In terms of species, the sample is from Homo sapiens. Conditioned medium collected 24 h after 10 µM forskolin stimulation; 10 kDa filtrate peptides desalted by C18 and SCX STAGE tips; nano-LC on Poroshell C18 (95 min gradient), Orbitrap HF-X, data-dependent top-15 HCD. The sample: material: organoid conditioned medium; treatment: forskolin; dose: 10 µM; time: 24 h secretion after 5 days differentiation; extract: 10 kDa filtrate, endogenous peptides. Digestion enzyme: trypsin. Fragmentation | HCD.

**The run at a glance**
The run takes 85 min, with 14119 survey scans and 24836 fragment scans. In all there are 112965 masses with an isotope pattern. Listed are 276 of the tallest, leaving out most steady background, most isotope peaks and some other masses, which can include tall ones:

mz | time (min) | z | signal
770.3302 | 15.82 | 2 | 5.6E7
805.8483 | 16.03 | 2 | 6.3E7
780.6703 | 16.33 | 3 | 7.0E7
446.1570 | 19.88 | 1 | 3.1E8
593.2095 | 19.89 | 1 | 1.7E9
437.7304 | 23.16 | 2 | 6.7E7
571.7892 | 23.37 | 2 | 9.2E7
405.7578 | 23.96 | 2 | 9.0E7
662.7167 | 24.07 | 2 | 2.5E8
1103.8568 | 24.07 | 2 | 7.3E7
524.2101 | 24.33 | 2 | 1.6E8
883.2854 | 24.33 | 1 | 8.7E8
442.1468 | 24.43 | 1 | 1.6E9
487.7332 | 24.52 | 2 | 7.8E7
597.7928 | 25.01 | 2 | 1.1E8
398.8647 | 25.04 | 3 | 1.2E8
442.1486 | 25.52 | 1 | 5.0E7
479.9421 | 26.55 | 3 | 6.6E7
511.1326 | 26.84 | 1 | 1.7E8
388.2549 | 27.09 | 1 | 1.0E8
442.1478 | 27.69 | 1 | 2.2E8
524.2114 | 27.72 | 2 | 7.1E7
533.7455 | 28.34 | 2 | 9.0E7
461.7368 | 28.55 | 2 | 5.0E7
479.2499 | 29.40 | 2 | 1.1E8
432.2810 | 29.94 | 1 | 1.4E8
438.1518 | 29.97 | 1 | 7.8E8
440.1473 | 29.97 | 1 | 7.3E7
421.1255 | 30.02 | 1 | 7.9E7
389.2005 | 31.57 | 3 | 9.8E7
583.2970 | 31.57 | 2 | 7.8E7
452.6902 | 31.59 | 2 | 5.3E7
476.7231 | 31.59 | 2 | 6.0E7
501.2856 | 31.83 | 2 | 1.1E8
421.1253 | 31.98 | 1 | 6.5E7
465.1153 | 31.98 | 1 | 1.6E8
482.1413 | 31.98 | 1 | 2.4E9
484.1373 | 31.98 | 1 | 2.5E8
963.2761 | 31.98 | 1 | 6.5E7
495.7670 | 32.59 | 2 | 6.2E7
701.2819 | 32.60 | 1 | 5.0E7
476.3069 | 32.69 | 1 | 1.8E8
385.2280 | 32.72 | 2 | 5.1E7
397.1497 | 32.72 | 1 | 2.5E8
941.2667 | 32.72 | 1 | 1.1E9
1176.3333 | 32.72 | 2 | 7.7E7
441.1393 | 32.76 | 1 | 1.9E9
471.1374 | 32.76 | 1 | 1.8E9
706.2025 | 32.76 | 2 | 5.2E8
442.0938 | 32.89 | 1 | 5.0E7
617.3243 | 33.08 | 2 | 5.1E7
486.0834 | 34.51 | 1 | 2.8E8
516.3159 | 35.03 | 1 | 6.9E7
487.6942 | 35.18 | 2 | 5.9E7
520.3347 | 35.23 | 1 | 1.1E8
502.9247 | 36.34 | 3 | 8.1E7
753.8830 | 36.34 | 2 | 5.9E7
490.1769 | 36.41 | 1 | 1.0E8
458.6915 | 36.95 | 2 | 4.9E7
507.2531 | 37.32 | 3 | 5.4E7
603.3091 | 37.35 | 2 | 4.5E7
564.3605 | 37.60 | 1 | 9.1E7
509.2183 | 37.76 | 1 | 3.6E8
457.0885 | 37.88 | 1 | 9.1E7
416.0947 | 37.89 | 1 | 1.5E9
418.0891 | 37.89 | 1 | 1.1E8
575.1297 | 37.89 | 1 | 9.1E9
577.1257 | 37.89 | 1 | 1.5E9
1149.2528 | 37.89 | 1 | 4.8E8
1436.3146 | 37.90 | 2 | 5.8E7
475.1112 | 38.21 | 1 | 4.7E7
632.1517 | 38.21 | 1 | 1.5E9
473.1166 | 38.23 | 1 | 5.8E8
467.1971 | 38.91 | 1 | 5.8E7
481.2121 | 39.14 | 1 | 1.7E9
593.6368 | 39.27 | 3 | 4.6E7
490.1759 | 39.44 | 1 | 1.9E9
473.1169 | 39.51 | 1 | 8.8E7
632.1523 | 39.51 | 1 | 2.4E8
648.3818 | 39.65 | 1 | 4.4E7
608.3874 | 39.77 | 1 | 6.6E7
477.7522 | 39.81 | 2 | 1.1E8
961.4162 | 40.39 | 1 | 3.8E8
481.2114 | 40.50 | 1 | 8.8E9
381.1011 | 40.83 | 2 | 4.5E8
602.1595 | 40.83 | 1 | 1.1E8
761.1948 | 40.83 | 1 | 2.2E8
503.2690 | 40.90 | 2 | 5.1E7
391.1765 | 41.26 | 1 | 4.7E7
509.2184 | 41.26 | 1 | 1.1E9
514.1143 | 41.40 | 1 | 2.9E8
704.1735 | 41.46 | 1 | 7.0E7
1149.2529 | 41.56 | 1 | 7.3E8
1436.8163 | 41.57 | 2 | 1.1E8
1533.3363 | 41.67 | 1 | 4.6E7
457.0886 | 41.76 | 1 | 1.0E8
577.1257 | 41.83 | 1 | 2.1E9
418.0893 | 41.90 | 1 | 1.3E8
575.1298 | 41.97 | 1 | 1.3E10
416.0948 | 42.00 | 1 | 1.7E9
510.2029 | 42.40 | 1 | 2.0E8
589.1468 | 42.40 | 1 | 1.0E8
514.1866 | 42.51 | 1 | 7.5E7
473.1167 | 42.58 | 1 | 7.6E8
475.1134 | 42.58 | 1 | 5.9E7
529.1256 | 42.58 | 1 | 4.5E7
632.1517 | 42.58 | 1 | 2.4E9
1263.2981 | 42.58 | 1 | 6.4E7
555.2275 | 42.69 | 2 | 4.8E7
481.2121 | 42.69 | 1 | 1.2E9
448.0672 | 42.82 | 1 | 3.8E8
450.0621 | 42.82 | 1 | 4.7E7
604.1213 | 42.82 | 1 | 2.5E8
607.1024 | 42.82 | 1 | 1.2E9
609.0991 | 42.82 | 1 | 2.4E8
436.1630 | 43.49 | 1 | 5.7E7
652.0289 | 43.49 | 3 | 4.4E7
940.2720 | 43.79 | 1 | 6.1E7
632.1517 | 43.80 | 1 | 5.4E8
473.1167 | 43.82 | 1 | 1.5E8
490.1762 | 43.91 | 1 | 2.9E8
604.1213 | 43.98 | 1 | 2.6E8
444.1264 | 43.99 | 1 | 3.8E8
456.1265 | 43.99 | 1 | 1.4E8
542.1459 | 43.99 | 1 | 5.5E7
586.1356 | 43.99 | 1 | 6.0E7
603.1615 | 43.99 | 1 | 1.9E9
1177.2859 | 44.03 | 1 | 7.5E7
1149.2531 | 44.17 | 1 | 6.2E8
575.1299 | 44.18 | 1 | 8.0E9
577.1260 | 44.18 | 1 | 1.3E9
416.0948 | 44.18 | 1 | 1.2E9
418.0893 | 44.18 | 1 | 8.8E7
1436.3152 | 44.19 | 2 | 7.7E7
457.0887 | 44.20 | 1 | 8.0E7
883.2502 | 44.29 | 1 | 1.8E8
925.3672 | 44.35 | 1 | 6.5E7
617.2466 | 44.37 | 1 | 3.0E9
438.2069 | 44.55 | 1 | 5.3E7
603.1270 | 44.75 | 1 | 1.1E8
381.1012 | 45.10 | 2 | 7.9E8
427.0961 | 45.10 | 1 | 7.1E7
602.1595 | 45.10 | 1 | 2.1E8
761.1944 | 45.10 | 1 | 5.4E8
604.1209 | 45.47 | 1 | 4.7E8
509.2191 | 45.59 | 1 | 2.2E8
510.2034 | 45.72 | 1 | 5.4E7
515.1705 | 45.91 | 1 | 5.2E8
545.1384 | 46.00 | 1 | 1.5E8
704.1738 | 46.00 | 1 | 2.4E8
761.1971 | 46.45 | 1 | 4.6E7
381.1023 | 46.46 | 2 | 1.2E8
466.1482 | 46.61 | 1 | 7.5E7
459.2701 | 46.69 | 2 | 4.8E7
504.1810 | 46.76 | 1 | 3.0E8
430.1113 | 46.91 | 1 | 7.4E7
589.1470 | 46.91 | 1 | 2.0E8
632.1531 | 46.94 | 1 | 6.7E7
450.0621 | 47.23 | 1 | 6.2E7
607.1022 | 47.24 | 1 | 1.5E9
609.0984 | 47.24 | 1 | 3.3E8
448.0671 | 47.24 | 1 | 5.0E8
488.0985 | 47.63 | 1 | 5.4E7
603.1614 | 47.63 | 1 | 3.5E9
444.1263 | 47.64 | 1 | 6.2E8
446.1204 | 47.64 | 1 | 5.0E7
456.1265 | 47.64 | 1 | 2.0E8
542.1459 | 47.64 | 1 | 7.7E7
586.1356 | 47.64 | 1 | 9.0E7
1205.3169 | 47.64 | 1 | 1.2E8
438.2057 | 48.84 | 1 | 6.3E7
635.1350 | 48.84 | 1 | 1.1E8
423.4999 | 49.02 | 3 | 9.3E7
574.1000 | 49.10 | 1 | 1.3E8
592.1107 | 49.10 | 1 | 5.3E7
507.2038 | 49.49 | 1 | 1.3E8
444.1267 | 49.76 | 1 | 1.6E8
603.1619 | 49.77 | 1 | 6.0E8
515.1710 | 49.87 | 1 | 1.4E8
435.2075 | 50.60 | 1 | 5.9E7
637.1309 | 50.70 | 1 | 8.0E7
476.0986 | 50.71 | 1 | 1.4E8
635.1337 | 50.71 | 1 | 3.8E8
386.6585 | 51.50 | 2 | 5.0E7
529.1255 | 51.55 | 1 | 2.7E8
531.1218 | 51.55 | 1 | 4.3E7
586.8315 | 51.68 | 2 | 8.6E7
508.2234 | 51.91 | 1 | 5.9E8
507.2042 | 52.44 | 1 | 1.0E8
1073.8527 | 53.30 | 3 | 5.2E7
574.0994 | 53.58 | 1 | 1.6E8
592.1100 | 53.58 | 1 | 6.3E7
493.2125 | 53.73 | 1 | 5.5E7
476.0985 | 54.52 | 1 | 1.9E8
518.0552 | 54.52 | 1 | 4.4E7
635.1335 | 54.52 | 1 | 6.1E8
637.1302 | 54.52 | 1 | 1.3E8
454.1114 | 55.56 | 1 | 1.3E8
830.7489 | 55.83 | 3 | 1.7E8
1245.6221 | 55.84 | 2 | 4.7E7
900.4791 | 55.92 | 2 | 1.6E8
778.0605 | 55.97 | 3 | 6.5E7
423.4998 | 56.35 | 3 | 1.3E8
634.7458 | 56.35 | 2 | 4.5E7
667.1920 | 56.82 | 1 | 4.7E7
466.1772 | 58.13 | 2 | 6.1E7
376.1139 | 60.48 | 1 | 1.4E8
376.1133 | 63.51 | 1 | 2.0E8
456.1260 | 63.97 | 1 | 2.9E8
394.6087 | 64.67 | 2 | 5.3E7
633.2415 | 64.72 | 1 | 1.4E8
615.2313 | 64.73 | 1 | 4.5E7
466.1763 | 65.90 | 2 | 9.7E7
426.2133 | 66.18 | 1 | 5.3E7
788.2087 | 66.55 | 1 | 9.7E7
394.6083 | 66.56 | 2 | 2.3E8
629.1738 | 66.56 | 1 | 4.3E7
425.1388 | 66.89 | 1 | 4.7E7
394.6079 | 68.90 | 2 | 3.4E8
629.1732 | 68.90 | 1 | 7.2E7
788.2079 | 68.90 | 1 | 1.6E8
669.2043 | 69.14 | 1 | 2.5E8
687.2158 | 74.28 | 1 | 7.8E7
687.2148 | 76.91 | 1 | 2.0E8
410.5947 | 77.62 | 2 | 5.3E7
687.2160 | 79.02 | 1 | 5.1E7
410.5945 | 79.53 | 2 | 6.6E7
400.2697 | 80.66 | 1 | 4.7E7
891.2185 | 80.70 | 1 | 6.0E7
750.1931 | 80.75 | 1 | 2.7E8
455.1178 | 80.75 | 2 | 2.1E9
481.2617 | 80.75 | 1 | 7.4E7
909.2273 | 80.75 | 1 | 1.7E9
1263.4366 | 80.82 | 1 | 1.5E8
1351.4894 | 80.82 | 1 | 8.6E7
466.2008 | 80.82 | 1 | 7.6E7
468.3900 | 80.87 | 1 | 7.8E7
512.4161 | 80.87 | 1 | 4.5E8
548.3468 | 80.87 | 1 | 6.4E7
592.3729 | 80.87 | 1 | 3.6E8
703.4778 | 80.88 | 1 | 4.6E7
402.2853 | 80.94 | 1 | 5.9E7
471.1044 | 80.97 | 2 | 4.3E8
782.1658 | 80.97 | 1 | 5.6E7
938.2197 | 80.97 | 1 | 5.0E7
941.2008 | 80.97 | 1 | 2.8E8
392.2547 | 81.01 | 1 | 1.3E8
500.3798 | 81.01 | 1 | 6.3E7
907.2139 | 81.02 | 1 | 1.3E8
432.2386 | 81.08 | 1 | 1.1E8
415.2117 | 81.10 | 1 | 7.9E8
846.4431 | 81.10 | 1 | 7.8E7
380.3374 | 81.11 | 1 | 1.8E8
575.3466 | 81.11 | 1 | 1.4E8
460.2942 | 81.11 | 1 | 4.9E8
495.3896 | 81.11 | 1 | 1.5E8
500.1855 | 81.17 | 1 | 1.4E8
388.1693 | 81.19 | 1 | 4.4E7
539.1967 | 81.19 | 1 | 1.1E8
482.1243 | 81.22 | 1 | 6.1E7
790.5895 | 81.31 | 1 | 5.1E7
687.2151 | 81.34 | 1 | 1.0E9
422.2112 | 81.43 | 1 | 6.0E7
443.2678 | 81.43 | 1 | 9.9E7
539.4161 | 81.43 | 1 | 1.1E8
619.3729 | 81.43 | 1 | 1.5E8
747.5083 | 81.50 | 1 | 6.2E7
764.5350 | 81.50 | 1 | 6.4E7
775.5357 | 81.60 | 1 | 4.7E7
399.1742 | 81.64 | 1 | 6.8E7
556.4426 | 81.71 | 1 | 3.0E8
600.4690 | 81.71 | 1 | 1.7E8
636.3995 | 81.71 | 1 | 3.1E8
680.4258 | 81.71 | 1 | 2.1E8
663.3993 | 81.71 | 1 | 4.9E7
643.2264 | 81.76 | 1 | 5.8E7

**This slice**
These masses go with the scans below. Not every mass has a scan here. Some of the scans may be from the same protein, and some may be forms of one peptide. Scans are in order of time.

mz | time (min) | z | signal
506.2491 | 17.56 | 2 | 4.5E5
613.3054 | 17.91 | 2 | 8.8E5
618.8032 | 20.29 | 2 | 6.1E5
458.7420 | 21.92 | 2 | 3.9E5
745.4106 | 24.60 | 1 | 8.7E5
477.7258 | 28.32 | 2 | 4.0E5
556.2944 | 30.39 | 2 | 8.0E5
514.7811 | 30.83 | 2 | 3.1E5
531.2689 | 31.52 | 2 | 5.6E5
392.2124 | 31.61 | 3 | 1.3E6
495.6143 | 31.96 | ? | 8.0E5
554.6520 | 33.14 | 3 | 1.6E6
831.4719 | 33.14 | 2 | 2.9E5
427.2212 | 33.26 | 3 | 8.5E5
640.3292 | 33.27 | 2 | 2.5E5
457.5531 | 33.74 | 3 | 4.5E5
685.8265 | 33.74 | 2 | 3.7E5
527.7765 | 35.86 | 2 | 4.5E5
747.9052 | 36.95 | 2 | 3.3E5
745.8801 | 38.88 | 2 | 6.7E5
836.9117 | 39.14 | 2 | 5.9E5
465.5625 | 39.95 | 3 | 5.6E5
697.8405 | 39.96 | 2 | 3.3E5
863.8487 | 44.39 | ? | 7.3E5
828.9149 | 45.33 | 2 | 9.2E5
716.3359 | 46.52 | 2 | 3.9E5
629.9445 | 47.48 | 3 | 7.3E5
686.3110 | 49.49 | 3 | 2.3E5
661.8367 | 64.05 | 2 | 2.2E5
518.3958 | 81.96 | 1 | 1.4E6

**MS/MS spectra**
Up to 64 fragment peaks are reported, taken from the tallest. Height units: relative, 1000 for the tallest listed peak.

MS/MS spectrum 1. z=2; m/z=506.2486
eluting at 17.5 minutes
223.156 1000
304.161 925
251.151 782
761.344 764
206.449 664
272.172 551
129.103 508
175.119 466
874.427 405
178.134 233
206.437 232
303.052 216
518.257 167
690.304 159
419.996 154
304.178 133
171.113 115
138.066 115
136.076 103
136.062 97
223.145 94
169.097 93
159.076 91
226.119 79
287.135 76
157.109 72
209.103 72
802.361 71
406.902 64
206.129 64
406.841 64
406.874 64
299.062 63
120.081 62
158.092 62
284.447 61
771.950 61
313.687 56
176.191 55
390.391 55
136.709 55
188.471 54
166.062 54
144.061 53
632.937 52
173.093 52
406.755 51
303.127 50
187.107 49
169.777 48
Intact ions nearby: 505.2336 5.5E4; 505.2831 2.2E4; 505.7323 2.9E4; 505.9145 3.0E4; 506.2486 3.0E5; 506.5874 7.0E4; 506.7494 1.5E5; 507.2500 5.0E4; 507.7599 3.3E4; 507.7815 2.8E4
Best hit: HLAGDVDER
Posterior probability: 99%
Competing matches: nothing close
Protein: Cell migration-inducing and hyaluronan-binding protein (CEMIP, Q8WUJ3)
Matched peaks:
m/z 157.109: y1-H2O
m/z 158.092: y1-NH3
m/z 175.119: y1
m/z 223.156: a2
m/z 251.151: b2
m/z 287.135: y2-NH3
m/z 304.161: y2
m/z 304.178: b3-H2O
m/z 518.257: y4
m/z 690.304: y6
m/z 761.344: y7
m/z 874.427: y8

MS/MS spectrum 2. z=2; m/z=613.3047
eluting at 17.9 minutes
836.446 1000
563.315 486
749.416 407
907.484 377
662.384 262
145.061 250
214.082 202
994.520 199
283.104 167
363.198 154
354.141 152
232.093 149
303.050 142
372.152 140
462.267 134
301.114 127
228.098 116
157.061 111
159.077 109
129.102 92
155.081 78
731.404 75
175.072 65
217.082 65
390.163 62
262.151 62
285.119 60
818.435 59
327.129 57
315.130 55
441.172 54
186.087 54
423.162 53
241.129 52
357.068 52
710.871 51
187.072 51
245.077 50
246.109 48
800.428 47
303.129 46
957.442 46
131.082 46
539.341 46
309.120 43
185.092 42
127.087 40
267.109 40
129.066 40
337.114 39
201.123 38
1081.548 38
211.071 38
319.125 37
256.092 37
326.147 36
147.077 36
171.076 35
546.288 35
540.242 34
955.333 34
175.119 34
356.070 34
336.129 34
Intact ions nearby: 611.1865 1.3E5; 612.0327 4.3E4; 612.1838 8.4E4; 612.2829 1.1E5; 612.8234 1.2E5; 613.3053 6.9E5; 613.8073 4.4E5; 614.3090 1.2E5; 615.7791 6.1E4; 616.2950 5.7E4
Best hit: SSGSASSSVTVTR
Posterior probability: 75%
Competing matches: nothing close
Matched peaks:
m/z 131.082: internal SA-CO
m/z 145.061: internal SG
m/z 147.077: a2
m/z 157.061: b2-H2O
m/z 159.077: internal SA
m/z 175.072: b2
m/z 175.119: y1
m/z 201.123: internal VT
m/z 214.082: b3-H2O
m/z 228.098: internal SAS-H2O
m/z 232.093: b3
m/z 246.109: internal SAS
m/z 301.114: b4-H2O
m/z 303.129: internal SGSA
m/z 319.125: b4
m/z 372.152: b5-H2O
m/z 390.163: b5
m/z 662.384: y6
m/z 731.404: y7-H2O
m/z 749.416: y7
m/z 818.435: y8-H2O
m/z 836.446: y8
m/z 907.484: y9
m/z 994.520: y10

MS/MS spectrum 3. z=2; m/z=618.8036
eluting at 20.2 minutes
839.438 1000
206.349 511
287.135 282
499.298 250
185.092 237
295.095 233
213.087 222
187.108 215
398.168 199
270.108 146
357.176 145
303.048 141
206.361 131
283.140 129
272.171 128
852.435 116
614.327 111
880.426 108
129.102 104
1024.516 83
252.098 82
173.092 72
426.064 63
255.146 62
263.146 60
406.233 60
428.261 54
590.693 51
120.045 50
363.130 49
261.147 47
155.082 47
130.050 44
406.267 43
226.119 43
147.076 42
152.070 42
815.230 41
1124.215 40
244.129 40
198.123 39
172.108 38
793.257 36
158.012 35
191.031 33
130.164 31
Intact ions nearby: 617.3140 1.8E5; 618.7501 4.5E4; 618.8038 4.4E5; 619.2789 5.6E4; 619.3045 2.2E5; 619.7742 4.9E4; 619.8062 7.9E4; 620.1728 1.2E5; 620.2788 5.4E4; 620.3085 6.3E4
Best hit: DPGQPQDAGVPR
Posterior probability: 99%
Competing matches: nothing close
Protein: Retinoic acid receptor responder protein 1 (RARRES1, P49788)
Matched peaks:
m/z 155.082: internal PG
m/z 185.092: a2
m/z 198.123: internal QP-CO
m/z 213.087: b2
m/z 226.119: internal QP
m/z 252.098: b3-H2O
m/z 255.146: y2-NH3
m/z 270.108: b3
m/z 272.171: y2
m/z 283.140: internal PGQ
m/z 398.168: b4
m/z 428.261: y4
m/z 499.298: y5
m/z 614.327: y6
m/z 839.438: y8
m/z 1024.516: y10

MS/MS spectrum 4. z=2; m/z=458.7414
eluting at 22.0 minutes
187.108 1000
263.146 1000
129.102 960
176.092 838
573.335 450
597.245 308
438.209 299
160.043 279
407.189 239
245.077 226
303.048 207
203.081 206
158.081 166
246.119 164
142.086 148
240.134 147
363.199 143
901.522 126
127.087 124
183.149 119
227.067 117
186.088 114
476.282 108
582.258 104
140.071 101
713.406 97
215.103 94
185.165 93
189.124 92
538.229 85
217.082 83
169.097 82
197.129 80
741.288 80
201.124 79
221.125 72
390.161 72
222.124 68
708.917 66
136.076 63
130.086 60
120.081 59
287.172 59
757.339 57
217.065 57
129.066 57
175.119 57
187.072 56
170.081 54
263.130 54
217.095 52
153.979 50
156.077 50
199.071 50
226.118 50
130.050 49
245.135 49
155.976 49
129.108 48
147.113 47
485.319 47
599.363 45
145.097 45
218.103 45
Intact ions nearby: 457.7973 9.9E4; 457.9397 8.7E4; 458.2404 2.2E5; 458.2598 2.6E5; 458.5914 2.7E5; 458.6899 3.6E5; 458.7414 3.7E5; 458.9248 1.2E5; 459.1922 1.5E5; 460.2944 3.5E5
Best hit: EDVPITSR
Posterior probability: 85%
Competing matches: nothing close
Protein: Cell migration-inducing and hyaluronan-binding protein (CEMIP, Q8WUJ3)
Matched peaks:
m/z 175.119: y1
m/z 217.082: a2
m/z 227.067: b2-H2O
m/z 245.077: b2
m/z 287.172: y5++
m/z 363.199: y3
m/z 476.282: y4
m/z 573.335: y5

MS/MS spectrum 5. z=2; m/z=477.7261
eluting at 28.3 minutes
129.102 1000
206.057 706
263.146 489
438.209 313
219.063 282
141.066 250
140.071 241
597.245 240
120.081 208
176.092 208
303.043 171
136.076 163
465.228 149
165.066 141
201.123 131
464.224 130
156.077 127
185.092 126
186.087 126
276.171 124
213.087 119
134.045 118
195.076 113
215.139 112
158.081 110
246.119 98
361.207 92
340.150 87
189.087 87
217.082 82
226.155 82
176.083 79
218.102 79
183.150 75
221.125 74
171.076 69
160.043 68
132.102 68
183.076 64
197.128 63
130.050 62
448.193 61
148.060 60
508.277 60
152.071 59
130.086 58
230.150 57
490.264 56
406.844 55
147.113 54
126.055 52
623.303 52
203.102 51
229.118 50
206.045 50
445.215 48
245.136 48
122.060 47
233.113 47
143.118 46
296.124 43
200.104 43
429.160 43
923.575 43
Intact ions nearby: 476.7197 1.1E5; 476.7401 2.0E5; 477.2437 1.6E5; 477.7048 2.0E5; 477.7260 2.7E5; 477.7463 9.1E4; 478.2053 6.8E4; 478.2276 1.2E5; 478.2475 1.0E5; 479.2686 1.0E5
Best hit: ETTDFKVD
Posterior probability: 90%
Competing matches: nothing close
Protein: Filamin-B (FLNB, O75369)
Matched peaks:
m/z 120.081: Imm-F
m/z 134.045: y1
m/z 203.102: a2
m/z 213.087: b2-H2O
m/z 233.113: y2
m/z 361.207: y3
m/z 429.160: b4-H2O
m/z 490.264: y4-H2O
m/z 508.277: y4
m/z 623.303: y5

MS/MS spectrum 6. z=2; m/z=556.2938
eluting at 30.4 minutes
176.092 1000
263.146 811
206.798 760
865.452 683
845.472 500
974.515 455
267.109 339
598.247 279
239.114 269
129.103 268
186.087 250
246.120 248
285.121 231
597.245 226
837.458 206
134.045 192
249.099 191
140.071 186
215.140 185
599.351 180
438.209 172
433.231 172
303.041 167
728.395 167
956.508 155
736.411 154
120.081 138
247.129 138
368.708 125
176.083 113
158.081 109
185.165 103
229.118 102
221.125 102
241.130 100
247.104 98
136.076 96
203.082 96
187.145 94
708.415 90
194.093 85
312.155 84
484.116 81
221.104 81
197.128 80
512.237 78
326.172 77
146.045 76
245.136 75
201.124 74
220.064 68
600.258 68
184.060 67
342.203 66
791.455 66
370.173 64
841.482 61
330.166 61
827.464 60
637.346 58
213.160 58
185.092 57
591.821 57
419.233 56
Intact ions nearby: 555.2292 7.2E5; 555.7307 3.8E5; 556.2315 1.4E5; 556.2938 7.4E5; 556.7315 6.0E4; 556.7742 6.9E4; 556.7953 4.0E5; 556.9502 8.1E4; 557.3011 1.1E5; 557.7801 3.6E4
Best hit: HETRLVEID
Posterior probability: 99%
Competing matches: nothing close
Protein: Prelamin-A/C (LMNA, P02545)
Matched peaks:
m/z 134.045: y1
m/z 229.118: y2-H2O
m/z 239.114: a2
m/z 247.129: y2
m/z 249.099: b2-H2O
m/z 267.109: b2
m/z 342.203: internal LVE
m/z 368.708: b6++
m/z 433.231: b7++
m/z 637.346: b5
m/z 708.415: a6
m/z 736.411: b6
m/z 827.464: y7-H2O
m/z 837.458: a7
m/z 845.472: y7
m/z 865.452: b7
m/z 956.508: y8-H2O
m/z 974.515: y8

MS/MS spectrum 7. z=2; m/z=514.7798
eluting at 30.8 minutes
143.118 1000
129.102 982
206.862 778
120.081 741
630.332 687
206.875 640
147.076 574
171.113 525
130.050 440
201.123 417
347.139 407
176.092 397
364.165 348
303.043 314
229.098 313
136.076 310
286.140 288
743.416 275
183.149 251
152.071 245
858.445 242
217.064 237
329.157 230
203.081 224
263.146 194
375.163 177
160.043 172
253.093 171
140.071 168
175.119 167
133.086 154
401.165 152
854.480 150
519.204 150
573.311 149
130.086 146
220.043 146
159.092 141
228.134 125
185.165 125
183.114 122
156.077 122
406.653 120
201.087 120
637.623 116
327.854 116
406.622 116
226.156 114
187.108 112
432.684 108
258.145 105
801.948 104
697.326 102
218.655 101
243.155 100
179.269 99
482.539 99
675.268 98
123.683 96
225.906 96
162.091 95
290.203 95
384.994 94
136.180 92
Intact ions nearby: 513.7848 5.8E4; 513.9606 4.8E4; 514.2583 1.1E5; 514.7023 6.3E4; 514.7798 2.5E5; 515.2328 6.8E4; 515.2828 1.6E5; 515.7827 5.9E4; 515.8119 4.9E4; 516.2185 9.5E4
Best hit: GLDLGGRGGVQ
Posterior probability: 99%
Competing matches: nothing close
Protein: Neuroblast differentiation-associated protein AHNAK (AHNAK, Q09666)
Matched peaks:
m/z 130.050: y1-NH3
m/z 143.118: a2
m/z 147.076: y1
m/z 171.113: b2
m/z 228.134: y2-H2O
m/z 258.145: a3
m/z 286.140: b3
m/z 573.311: y6
m/z 630.332: y7
m/z 743.416: y8
m/z 858.445: y9

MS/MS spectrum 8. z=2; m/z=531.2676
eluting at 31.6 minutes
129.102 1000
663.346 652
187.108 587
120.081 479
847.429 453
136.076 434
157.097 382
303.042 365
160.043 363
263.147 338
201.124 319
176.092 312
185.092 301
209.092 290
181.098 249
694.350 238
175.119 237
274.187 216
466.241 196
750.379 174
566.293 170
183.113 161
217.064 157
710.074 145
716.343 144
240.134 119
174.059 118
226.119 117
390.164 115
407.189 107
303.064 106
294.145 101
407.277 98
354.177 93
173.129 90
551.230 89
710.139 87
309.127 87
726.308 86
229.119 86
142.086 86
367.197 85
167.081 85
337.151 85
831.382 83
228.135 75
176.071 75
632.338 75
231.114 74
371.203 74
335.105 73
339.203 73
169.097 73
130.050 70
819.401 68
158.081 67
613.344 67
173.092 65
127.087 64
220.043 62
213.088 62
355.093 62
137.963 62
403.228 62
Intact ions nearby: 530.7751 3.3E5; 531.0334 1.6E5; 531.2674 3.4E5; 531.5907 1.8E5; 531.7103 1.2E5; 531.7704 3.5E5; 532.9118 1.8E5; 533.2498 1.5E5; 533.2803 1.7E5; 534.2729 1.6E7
Best hit: DVPSPYEVR
Posterior probability: 99%
Competing matches: nothing close
Protein: Protein disulfide-isomerase A3 (PDIA3, P30101)
Matched peaks:
m/z 136.076: Imm-Y
m/z 175.119: y1
m/z 187.108: a2
m/z 274.187: y2
m/z 294.145: b3-H2O
m/z 390.164: internal PYE
m/z 403.228: y3
m/z 566.293: y4
m/z 663.346: y5
m/z 750.379: y6
m/z 847.429: y7

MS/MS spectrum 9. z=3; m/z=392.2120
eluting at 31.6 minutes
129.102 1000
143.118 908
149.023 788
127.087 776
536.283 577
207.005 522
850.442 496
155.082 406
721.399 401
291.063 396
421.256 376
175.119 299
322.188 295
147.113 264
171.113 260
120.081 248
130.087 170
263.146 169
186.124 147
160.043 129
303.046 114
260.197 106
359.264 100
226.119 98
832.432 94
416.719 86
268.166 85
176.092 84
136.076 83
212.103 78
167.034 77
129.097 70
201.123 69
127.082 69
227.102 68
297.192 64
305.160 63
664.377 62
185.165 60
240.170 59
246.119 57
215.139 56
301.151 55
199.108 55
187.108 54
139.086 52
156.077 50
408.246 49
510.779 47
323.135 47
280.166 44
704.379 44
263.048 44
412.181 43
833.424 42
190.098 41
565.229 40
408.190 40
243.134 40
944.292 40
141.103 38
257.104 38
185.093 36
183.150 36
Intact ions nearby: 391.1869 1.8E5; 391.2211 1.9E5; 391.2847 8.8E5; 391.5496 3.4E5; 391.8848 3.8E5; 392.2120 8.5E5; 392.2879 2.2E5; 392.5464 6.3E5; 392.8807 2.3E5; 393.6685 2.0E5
Best hit: GPGIEGKDVFR
Posterior probability: 99%
Competing matches: nothing close
Protein: Filamin-B (FLNB, O75369)
Matched peaks:
m/z 120.081: Imm-F
m/z 127.087: a2
m/z 155.082: b2
m/z 175.119: y1
m/z 212.103: b3
m/z 268.166: internal PGI
m/z 301.151: internal GKD
m/z 305.160: y2-NH3
m/z 322.188: y2
m/z 416.719: y7-H2O++
m/z 421.256: y3
m/z 510.779: y9++
m/z 536.283: y4
m/z 664.377: y5
m/z 704.379: y6-NH3
m/z 721.399: y6
m/z 832.432: y7-H2O
m/z 850.442: y7

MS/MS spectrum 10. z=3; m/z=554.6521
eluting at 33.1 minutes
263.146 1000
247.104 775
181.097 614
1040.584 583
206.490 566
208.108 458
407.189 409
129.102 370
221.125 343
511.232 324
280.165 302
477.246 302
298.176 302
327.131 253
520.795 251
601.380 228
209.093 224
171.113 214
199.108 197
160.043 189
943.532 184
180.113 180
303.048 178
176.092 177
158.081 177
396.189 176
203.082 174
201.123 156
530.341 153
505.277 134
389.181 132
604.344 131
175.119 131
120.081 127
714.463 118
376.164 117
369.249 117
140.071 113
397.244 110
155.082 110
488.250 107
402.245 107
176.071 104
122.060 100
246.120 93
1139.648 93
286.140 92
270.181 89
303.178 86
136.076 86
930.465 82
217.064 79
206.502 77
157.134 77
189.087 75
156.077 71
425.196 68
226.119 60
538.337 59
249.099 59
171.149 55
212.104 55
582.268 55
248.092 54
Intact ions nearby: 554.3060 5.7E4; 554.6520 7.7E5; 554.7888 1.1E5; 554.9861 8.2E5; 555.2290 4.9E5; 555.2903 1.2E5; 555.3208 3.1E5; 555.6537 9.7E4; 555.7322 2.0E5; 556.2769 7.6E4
Best hit: QPPTVVPGGDLAKVQR
Posterior probability: 99%
Competing matches: nothing close
Protein: Tubulin alpha-1A chain (TUBA1A, Q71U36) (or a close relative)
Matched peaks:
m/z 175.119: y1
m/z 208.108: b2-H2O
m/z 209.093: b2-NH3
m/z 212.104: internal PGG
m/z 226.119: b2
m/z 280.165: internal PTV-H2O
m/z 286.140: internal GDL
m/z 298.176: internal PTV
m/z 303.178: y2
m/z 327.131: internal PGGD
m/z 397.244: internal PTVV
m/z 402.245: y3
m/z 407.189: b4-NH3
m/z 505.277: b5-H2O
m/z 520.795: y10++
m/z 530.341: y4
m/z 601.380: y5
m/z 604.344: b6-H2O
m/z 714.463: y6
m/z 930.465: b10-H2O
m/z 943.532: y9
m/z 1040.584: y10
m/z 1139.648: y11

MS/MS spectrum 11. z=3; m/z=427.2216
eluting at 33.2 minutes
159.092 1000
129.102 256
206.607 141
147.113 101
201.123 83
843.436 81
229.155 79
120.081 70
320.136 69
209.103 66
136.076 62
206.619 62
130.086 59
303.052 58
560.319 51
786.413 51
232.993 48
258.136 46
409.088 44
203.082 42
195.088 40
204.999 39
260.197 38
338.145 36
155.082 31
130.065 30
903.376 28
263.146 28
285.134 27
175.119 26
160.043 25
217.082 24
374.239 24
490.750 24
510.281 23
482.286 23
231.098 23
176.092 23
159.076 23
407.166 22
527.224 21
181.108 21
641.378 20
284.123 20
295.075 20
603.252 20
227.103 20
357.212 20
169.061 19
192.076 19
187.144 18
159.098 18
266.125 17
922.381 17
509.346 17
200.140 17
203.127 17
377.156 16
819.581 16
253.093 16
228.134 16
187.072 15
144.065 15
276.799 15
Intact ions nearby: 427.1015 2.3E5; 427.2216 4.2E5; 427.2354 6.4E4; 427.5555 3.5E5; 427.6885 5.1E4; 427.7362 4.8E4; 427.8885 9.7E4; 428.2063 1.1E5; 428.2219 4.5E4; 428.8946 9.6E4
Best hit: VEAHGPEWNLK
Posterior probability: 99%
Competing matches: nothing close
Protein: Neuroblast differentiation-associated protein AHNAK (AHNAK, Q09666)
Matched peaks:
m/z 129.102: y1-H2O
m/z 130.086: y1-NH3
m/z 147.113: y1
m/z 155.082: internal GP
m/z 159.092: Imm-W
m/z 181.108: internal AH-CO
m/z 195.088: internal HG
m/z 200.140: internal NL-CO
m/z 201.123: a2
m/z 209.103: internal AH
m/z 227.103: internal PE
m/z 228.134: internal NL
m/z 260.197: y2
m/z 266.125: internal AHG
m/z 284.123: internal GPE
m/z 320.136: internal EAH-H2O
m/z 338.145: internal EAH
m/z 357.212: y3-NH3
m/z 374.239: y3
m/z 490.750: y8++
m/z 527.224: internal PEWN
m/z 560.319: y4
m/z 786.413: y6
m/z 843.436: y7

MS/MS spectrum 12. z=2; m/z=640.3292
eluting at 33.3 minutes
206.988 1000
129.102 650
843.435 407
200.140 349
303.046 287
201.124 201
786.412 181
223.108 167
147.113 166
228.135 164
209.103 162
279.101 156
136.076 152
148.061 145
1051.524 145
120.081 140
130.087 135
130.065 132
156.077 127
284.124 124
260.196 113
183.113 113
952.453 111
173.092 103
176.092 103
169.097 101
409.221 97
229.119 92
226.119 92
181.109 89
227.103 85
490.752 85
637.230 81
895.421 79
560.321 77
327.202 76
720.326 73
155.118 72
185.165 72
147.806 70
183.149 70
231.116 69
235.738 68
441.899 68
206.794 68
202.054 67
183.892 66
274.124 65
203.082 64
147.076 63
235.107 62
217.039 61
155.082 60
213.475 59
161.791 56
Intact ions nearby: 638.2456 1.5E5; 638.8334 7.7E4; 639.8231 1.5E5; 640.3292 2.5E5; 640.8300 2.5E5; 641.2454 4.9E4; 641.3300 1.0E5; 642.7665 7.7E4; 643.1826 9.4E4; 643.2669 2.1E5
The same neutral mass as scan 11, at another charge and at about the same time. The peaks in common include scan 11's y1, y2, y4, y6, y7 and y8++.
Best hit: VEAHGPEWNLK
Posterior probability: 99%
Competing matches: nothing close
Protein: Neuroblast differentiation-associated protein AHNAK (AHNAK, Q09666)
Matched peaks:
m/z 129.102: y1-H2O
m/z 130.087: y1-NH3
m/z 147.113: y1
m/z 201.124: a2
m/z 229.119: b2
m/z 260.196: y2
m/z 284.124: internal GPE
m/z 490.752: y8++
m/z 560.321: y4
m/z 720.326: b7
m/z 786.412: y6
m/z 843.435: y7
m/z 1051.524: y9

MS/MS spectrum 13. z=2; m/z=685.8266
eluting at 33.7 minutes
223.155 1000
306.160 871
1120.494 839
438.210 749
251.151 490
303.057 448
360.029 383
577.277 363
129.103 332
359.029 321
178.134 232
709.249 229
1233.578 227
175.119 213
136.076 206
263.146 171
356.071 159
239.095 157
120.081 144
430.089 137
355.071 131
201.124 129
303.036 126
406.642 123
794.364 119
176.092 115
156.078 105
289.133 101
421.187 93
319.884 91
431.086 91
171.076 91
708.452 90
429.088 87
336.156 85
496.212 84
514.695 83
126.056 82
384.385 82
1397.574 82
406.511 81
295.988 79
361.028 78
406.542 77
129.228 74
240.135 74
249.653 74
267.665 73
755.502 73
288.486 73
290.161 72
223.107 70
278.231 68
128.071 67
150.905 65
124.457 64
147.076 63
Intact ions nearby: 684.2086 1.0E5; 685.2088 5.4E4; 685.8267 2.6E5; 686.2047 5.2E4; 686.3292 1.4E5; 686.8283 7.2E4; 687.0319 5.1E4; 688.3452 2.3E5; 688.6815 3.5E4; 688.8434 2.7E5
Best hit: HIGEEIDGVDMR
Posterior probability: 99%
Competing matches: nothing close
Protein: Cell migration-inducing and hyaluronan-binding protein (CEMIP, Q8WUJ3)
Matched peaks:
m/z 175.119: y1
m/z 223.155: a2
m/z 251.151: b2
m/z 289.133: y2-NH3
m/z 290.161: b3-H2O
m/z 306.160: y2
m/z 421.187: y3
m/z 577.277: y5
m/z 794.364: b7
m/z 1120.494: y10
m/z 1233.578: y11

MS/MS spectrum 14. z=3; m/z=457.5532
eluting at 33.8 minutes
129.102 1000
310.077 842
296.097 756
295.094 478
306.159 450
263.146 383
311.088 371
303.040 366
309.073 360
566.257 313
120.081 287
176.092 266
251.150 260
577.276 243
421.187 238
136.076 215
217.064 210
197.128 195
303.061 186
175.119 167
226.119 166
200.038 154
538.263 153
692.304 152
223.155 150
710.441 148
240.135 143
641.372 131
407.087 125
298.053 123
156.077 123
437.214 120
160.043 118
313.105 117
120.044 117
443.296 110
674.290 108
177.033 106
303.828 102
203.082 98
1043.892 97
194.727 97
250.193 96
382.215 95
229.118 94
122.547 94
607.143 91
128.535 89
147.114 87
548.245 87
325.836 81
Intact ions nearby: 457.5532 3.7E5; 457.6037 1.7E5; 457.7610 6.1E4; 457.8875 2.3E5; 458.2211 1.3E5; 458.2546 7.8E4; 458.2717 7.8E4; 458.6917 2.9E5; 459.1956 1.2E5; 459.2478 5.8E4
Same neutral mass as scan 13, at another charge and at about the same time. Recurring here: scan 13's b2, y1, y2, y3 and y5.
Best hit: HIGEEIDGVDMR
Posterior probability: 99%
Competing matches: nothing close
Protein: Cell migration-inducing and hyaluronan-binding protein (CEMIP, Q8WUJ3)
Matched peaks:
m/z 175.119: y1
m/z 223.155: a2
m/z 251.150: b2
m/z 306.159: y2
m/z 421.187: y3
m/z 437.214: b4
m/z 538.263: a5
m/z 548.245: b5-H2O
m/z 566.257: b5
m/z 577.276: y5
m/z 674.290: y6-H2O
m/z 692.304: y6

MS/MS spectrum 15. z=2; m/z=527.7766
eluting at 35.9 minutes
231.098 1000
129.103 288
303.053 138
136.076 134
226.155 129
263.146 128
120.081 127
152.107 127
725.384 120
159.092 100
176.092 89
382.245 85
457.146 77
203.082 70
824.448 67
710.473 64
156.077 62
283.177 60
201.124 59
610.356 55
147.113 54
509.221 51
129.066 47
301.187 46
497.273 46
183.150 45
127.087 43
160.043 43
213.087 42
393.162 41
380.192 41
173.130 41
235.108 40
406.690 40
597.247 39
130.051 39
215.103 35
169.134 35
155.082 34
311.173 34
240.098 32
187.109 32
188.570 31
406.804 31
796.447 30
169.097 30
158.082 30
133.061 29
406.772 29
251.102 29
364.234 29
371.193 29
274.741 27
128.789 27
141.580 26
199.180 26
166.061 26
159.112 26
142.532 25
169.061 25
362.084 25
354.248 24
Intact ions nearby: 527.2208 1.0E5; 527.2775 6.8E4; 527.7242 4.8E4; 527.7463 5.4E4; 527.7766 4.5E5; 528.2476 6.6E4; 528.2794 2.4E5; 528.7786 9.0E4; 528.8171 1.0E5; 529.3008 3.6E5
Best hit: GPKVDIDVPD
Posterior probability: 99%
Competing matches: nothing close
Protein: Neuroblast differentiation-associated protein AHNAK (AHNAK, Q09666)
Matched peaks:
m/z 127.087: a2
m/z 155.082: b2
m/z 213.087: y2-H2O
m/z 231.098: y2
m/z 283.177: b3
m/z 354.248: a4
m/z 364.234: b4-H2O
m/z 382.245: b4
m/z 497.273: b5
m/z 610.356: b6
m/z 725.384: b7
m/z 824.448: b8

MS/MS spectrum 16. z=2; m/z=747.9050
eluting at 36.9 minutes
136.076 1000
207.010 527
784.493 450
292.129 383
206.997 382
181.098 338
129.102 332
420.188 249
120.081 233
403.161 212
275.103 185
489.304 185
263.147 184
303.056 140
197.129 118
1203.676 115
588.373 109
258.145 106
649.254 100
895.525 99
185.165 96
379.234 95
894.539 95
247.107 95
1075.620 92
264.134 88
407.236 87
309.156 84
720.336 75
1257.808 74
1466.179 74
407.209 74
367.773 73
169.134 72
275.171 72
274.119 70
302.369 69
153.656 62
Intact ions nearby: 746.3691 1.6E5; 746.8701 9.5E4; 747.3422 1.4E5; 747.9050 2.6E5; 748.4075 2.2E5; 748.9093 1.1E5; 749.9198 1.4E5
Best hit: YQQYQPVVTLQK
Posterior probability: 99%
Competing matches: nothing close
Protein: Cell migration-inducing and hyaluronan-binding protein (CEMIP, Q8WUJ3)
Matched peaks:
m/z 129.102: y1-H2O
m/z 136.076: Imm-Y
m/z 169.134: internal PV-CO
m/z 197.129: internal PV
m/z 258.145: y2-NH3
m/z 264.134: a2
m/z 274.119: b2-H2O
m/z 275.103: b2-NH3
m/z 275.171: y2
m/z 292.129: b2
m/z 403.161: b3-NH3
m/z 420.188: b3
m/z 489.304: y4
m/z 588.373: y5
m/z 784.493: y7
m/z 894.539: y8-H2O
m/z 895.525: y8-NH3
m/z 1075.620: y9
m/z 1203.676: y10

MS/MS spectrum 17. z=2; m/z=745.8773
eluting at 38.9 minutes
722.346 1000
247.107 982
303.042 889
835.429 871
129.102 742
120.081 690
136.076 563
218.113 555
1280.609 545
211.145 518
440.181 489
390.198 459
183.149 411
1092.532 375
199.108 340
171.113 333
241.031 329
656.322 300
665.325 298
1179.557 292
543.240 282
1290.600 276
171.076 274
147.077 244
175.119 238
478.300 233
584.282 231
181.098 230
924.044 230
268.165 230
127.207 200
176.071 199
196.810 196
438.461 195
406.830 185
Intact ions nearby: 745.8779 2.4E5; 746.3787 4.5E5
Best hit: IPTSGAEIGGAFGGEK
Posterior probability: 90%
Competing matches: nothing close
Protein: Alpha-aminoadipic semialdehyde dehydrogenase (ALDH7A1, P49419)
Matched peaks:
m/z 120.081: Imm-F
m/z 129.102: y1-H2O
m/z 183.149: a2
m/z 211.145: b2
m/z 390.198: y4
m/z 543.240: internal PTSGAE
m/z 656.322: b7
m/z 665.325: y7
m/z 722.346: y8
m/z 835.429: y9
m/z 1092.532: y12
m/z 1179.557: y13
m/z 1280.609: y14

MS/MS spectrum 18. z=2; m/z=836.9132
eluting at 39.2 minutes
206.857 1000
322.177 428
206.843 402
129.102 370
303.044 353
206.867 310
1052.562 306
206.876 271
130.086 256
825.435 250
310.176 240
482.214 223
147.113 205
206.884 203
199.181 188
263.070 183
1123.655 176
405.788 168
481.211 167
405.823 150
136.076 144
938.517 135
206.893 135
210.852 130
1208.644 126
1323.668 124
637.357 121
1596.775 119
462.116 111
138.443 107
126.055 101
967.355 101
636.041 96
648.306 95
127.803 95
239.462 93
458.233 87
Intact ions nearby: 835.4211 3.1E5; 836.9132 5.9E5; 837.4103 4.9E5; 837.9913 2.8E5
Best hit: TTM[Oxidation]DGVNLSTEVVYK
Posterior probability: 99%
Competing matches: nothing close
Protein: Cell migration-inducing and hyaluronan-binding protein (CEMIP, Q8WUJ3)
Matched peaks:
m/z 129.102: y1-H2O
m/z 130.086: y1-NH3
m/z 136.076: Imm-Y
m/z 147.113: y1
m/z 310.176: y2
m/z 637.357: y5
m/z 825.435: y7
m/z 938.517: y8
m/z 1052.562: y9
m/z 1208.644: y11
m/z 1323.668: y12

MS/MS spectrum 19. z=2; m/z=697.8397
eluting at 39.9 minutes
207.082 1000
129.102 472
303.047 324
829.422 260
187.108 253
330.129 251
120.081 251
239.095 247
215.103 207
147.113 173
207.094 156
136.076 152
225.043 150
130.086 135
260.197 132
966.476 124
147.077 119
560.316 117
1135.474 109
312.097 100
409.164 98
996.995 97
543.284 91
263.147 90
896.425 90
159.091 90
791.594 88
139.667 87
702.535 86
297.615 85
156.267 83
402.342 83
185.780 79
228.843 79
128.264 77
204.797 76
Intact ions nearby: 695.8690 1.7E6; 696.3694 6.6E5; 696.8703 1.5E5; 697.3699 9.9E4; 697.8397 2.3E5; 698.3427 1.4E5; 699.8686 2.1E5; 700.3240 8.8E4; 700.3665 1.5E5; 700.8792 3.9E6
Best hit: DVDVHGPDWNLK
Posterior probability: 99%
Competing matches: nothing close
Protein: Neuroblast differentiation-associated protein AHNAK (AHNAK, Q09666)
Matched peaks:
m/z 129.102: y1-H2O
m/z 130.086: y1-NH3
m/z 147.113: y1
m/z 159.091: Imm-W
m/z 187.108: a2
m/z 215.103: b2
m/z 260.197: y2
m/z 330.129: b3
m/z 543.284: y4-NH3
m/z 560.316: y4
m/z 829.422: y7
m/z 966.476: y8
m/z 1135.474: b10

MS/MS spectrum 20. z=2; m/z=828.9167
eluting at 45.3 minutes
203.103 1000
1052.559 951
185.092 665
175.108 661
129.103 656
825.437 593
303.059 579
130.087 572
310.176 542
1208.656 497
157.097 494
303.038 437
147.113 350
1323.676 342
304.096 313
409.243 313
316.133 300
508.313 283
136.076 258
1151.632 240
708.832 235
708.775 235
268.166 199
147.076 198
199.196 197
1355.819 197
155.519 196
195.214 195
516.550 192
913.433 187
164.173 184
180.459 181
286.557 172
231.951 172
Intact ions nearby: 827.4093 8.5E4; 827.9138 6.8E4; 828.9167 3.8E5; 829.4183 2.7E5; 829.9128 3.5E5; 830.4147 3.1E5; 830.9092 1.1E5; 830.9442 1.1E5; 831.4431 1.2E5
Compared with scan 18, this peptide measures about 15.99 Da lighter. Recurring here: that scan's y1, y2, y7, y9, y11 and y12.
Best hit: TTMDGVNLSTEVVYK
Posterior probability: 99%
Competing matches: nothing close
Protein: Cell migration-inducing and hyaluronan-binding protein (CEMIP, Q8WUJ3)
Matched peaks:
m/z 129.103: y1-H2O
m/z 130.087: y1-NH3
m/z 136.076: Imm-Y
m/z 147.113: y1
m/z 157.097: internal GV
m/z 175.108: a2
m/z 185.092: b2-H2O
m/z 203.103: b2
m/z 304.096: internal MDG
m/z 310.176: y2
m/z 316.133: b3-H2O
m/z 409.243: y3
m/z 508.313: y4
m/z 825.437: y7
m/z 1052.559: y9
m/z 1151.632: y10
m/z 1208.656: y11
m/z 1323.676: y12

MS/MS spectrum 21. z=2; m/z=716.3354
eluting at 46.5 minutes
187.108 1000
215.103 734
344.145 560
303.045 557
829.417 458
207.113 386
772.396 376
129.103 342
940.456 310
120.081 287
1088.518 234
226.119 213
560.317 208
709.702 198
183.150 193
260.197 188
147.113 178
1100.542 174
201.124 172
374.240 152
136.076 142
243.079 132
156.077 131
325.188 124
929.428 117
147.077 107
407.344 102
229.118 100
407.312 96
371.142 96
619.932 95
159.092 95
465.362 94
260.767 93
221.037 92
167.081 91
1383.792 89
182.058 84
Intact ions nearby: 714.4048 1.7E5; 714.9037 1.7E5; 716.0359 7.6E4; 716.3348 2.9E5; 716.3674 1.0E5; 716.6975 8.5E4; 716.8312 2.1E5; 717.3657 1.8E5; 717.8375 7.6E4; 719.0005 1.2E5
Best hit: DVEMQGPDWNLK
Posterior probability: 99%
Competing matches: nothing close
Protein: Neuroblast differentiation-associated protein AHNAK (AHNAK, Q09666)
Matched peaks:
m/z 129.103: y1-H2O
m/z 147.113: y1
m/z 159.092: Imm-W
m/z 187.108: a2
m/z 201.124: internal VE-CO
m/z 215.103: b2
m/z 229.118: internal VE
m/z 260.197: y2
m/z 344.145: b3
m/z 374.240: y3
m/z 560.317: y4
m/z 772.396: y6
m/z 829.417: y7
m/z 940.456: y8-NH3
m/z 1088.518: y9

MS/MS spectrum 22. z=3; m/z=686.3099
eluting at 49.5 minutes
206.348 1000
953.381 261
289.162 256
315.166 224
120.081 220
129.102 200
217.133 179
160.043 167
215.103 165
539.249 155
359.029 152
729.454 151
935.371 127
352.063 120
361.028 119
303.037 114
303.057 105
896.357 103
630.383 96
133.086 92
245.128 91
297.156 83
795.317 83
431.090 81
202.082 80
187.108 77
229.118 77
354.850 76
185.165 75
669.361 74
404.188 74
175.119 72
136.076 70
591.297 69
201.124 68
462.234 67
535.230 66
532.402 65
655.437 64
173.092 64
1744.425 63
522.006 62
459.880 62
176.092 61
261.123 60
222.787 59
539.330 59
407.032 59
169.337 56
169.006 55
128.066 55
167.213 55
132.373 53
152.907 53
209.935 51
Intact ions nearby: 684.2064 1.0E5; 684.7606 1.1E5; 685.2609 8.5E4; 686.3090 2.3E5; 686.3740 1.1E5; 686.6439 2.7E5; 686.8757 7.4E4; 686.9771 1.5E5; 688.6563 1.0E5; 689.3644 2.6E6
Best hit: NSLFVGESGNVGTEMMDNR
Posterior probability: 99%
Competing matches: nothing close
Protein: Cell migration-inducing and hyaluronan-binding protein (CEMIP, Q8WUJ3)
Matched peaks:
m/z 120.081: Imm-F
m/z 175.119: y1
m/z 202.082: b2
m/z 289.162: y2
m/z 297.156: b3-H2O
m/z 315.166: b3
m/z 404.188: y3
m/z 462.234: b4
m/z 535.230: y4
m/z 795.317: y6
m/z 896.357: y7
m/z 935.371: y8-H2O
m/z 953.381: y8

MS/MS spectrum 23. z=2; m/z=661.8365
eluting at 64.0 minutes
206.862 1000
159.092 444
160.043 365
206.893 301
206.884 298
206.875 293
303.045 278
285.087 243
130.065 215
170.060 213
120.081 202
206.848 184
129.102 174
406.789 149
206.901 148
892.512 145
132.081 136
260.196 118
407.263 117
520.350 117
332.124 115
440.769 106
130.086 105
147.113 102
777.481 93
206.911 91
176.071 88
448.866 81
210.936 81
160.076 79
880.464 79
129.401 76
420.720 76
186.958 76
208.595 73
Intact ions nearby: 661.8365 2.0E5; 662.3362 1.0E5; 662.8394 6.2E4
Best hit: WDEDSGLLFLK
Posterior probability: 99%
Competing matches: nothing close
Protein: Cell migration-inducing and hyaluronan-binding protein (CEMIP, Q8WUJ3)
Matched peaks:
m/z 120.081: Imm-F
m/z 129.102: y1-H2O
m/z 130.086: y1-NH3
m/z 147.113: y1
m/z 159.092: Imm-W
m/z 260.196: y2
m/z 407.263: y3
m/z 520.350: y4
m/z 777.481: y7
m/z 892.512: y8

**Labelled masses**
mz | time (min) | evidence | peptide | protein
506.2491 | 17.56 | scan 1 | HLAGDVDER | CEMIP
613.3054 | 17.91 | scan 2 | SSGSASSSVTVTR (uncertain) | -
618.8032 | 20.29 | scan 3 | DPGQPQDAGVPR | RARRES1
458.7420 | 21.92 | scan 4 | EDVPITSR | CEMIP
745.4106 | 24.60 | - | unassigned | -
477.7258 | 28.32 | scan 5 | ETTDFKVD | FLNB
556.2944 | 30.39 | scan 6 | HETRLVEID | LMNA
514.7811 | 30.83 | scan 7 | GLDLGGRGGVQ | AHNAK
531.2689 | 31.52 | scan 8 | DVPSPYEVR | PDIA3
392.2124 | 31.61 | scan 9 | GPGIEGKDVFR | FLNB
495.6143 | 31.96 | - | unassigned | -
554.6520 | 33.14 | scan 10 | QPPTVVPGGDLAKVQR | TUBA1A (or a close relative)
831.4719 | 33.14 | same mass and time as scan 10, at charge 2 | QPPTVVPGGDLAKVQR | TUBA1A (or a close relative)
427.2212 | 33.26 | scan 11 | VEAHGPEWNLK | AHNAK
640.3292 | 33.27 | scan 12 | VEAHGPEWNLK | AHNAK
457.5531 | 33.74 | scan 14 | HIGEEIDGVDMR | CEMIP
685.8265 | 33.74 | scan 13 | HIGEEIDGVDMR | CEMIP
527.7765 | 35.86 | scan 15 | GPKVDIDVPD | AHNAK
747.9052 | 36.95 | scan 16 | YQQYQPVVTLQK | CEMIP
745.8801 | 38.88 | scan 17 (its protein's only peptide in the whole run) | IPTSGAEIGGAFGGEK | ALDH7A1 (rests on one peptide)
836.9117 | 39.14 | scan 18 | TTM[Oxidation]DGVNLSTEVVYK | CEMIP
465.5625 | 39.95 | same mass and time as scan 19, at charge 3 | DVDVHGPDWNLK | AHNAK
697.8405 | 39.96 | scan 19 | DVDVHGPDWNLK | AHNAK
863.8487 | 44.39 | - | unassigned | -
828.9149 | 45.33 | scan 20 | TTMDGVNLSTEVVYK | CEMIP
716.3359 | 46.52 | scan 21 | DVEMQGPDWNLK | AHNAK
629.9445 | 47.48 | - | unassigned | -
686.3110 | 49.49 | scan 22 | NSLFVGESGNVGTEMMDNR | CEMIP
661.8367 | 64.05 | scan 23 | WDEDSGLLFLK | CEMIP
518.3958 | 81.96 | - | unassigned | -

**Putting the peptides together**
- Scans 1, 4, 13, 14, 16, 18, 20, 22 and 23: 7 peptides of Cell migration-inducing and hyaluronan-binding protein (CEMIP, Q8WUJ3). These scans cover residues 364-378, 477-488, 560-568, 835-853, 928-935, 1040-1051 and 1131-1141 of its 1361 residues.
- Scans 5 and 9: 2 peptides of Filamin-B (FLNB, O75369). These scans cover residues 471-478 and 1235-1245 of its 2602 residues.
- Scans 7, 11, 12, 15, 19 and 21: 5 peptides of Neuroblast differentiation-associated protein AHNAK (AHNAK, Q09666). These scans cover residues 264-274, 617-627, 986-997, 1543-1552 and 3462-3473 of its 5890 residues.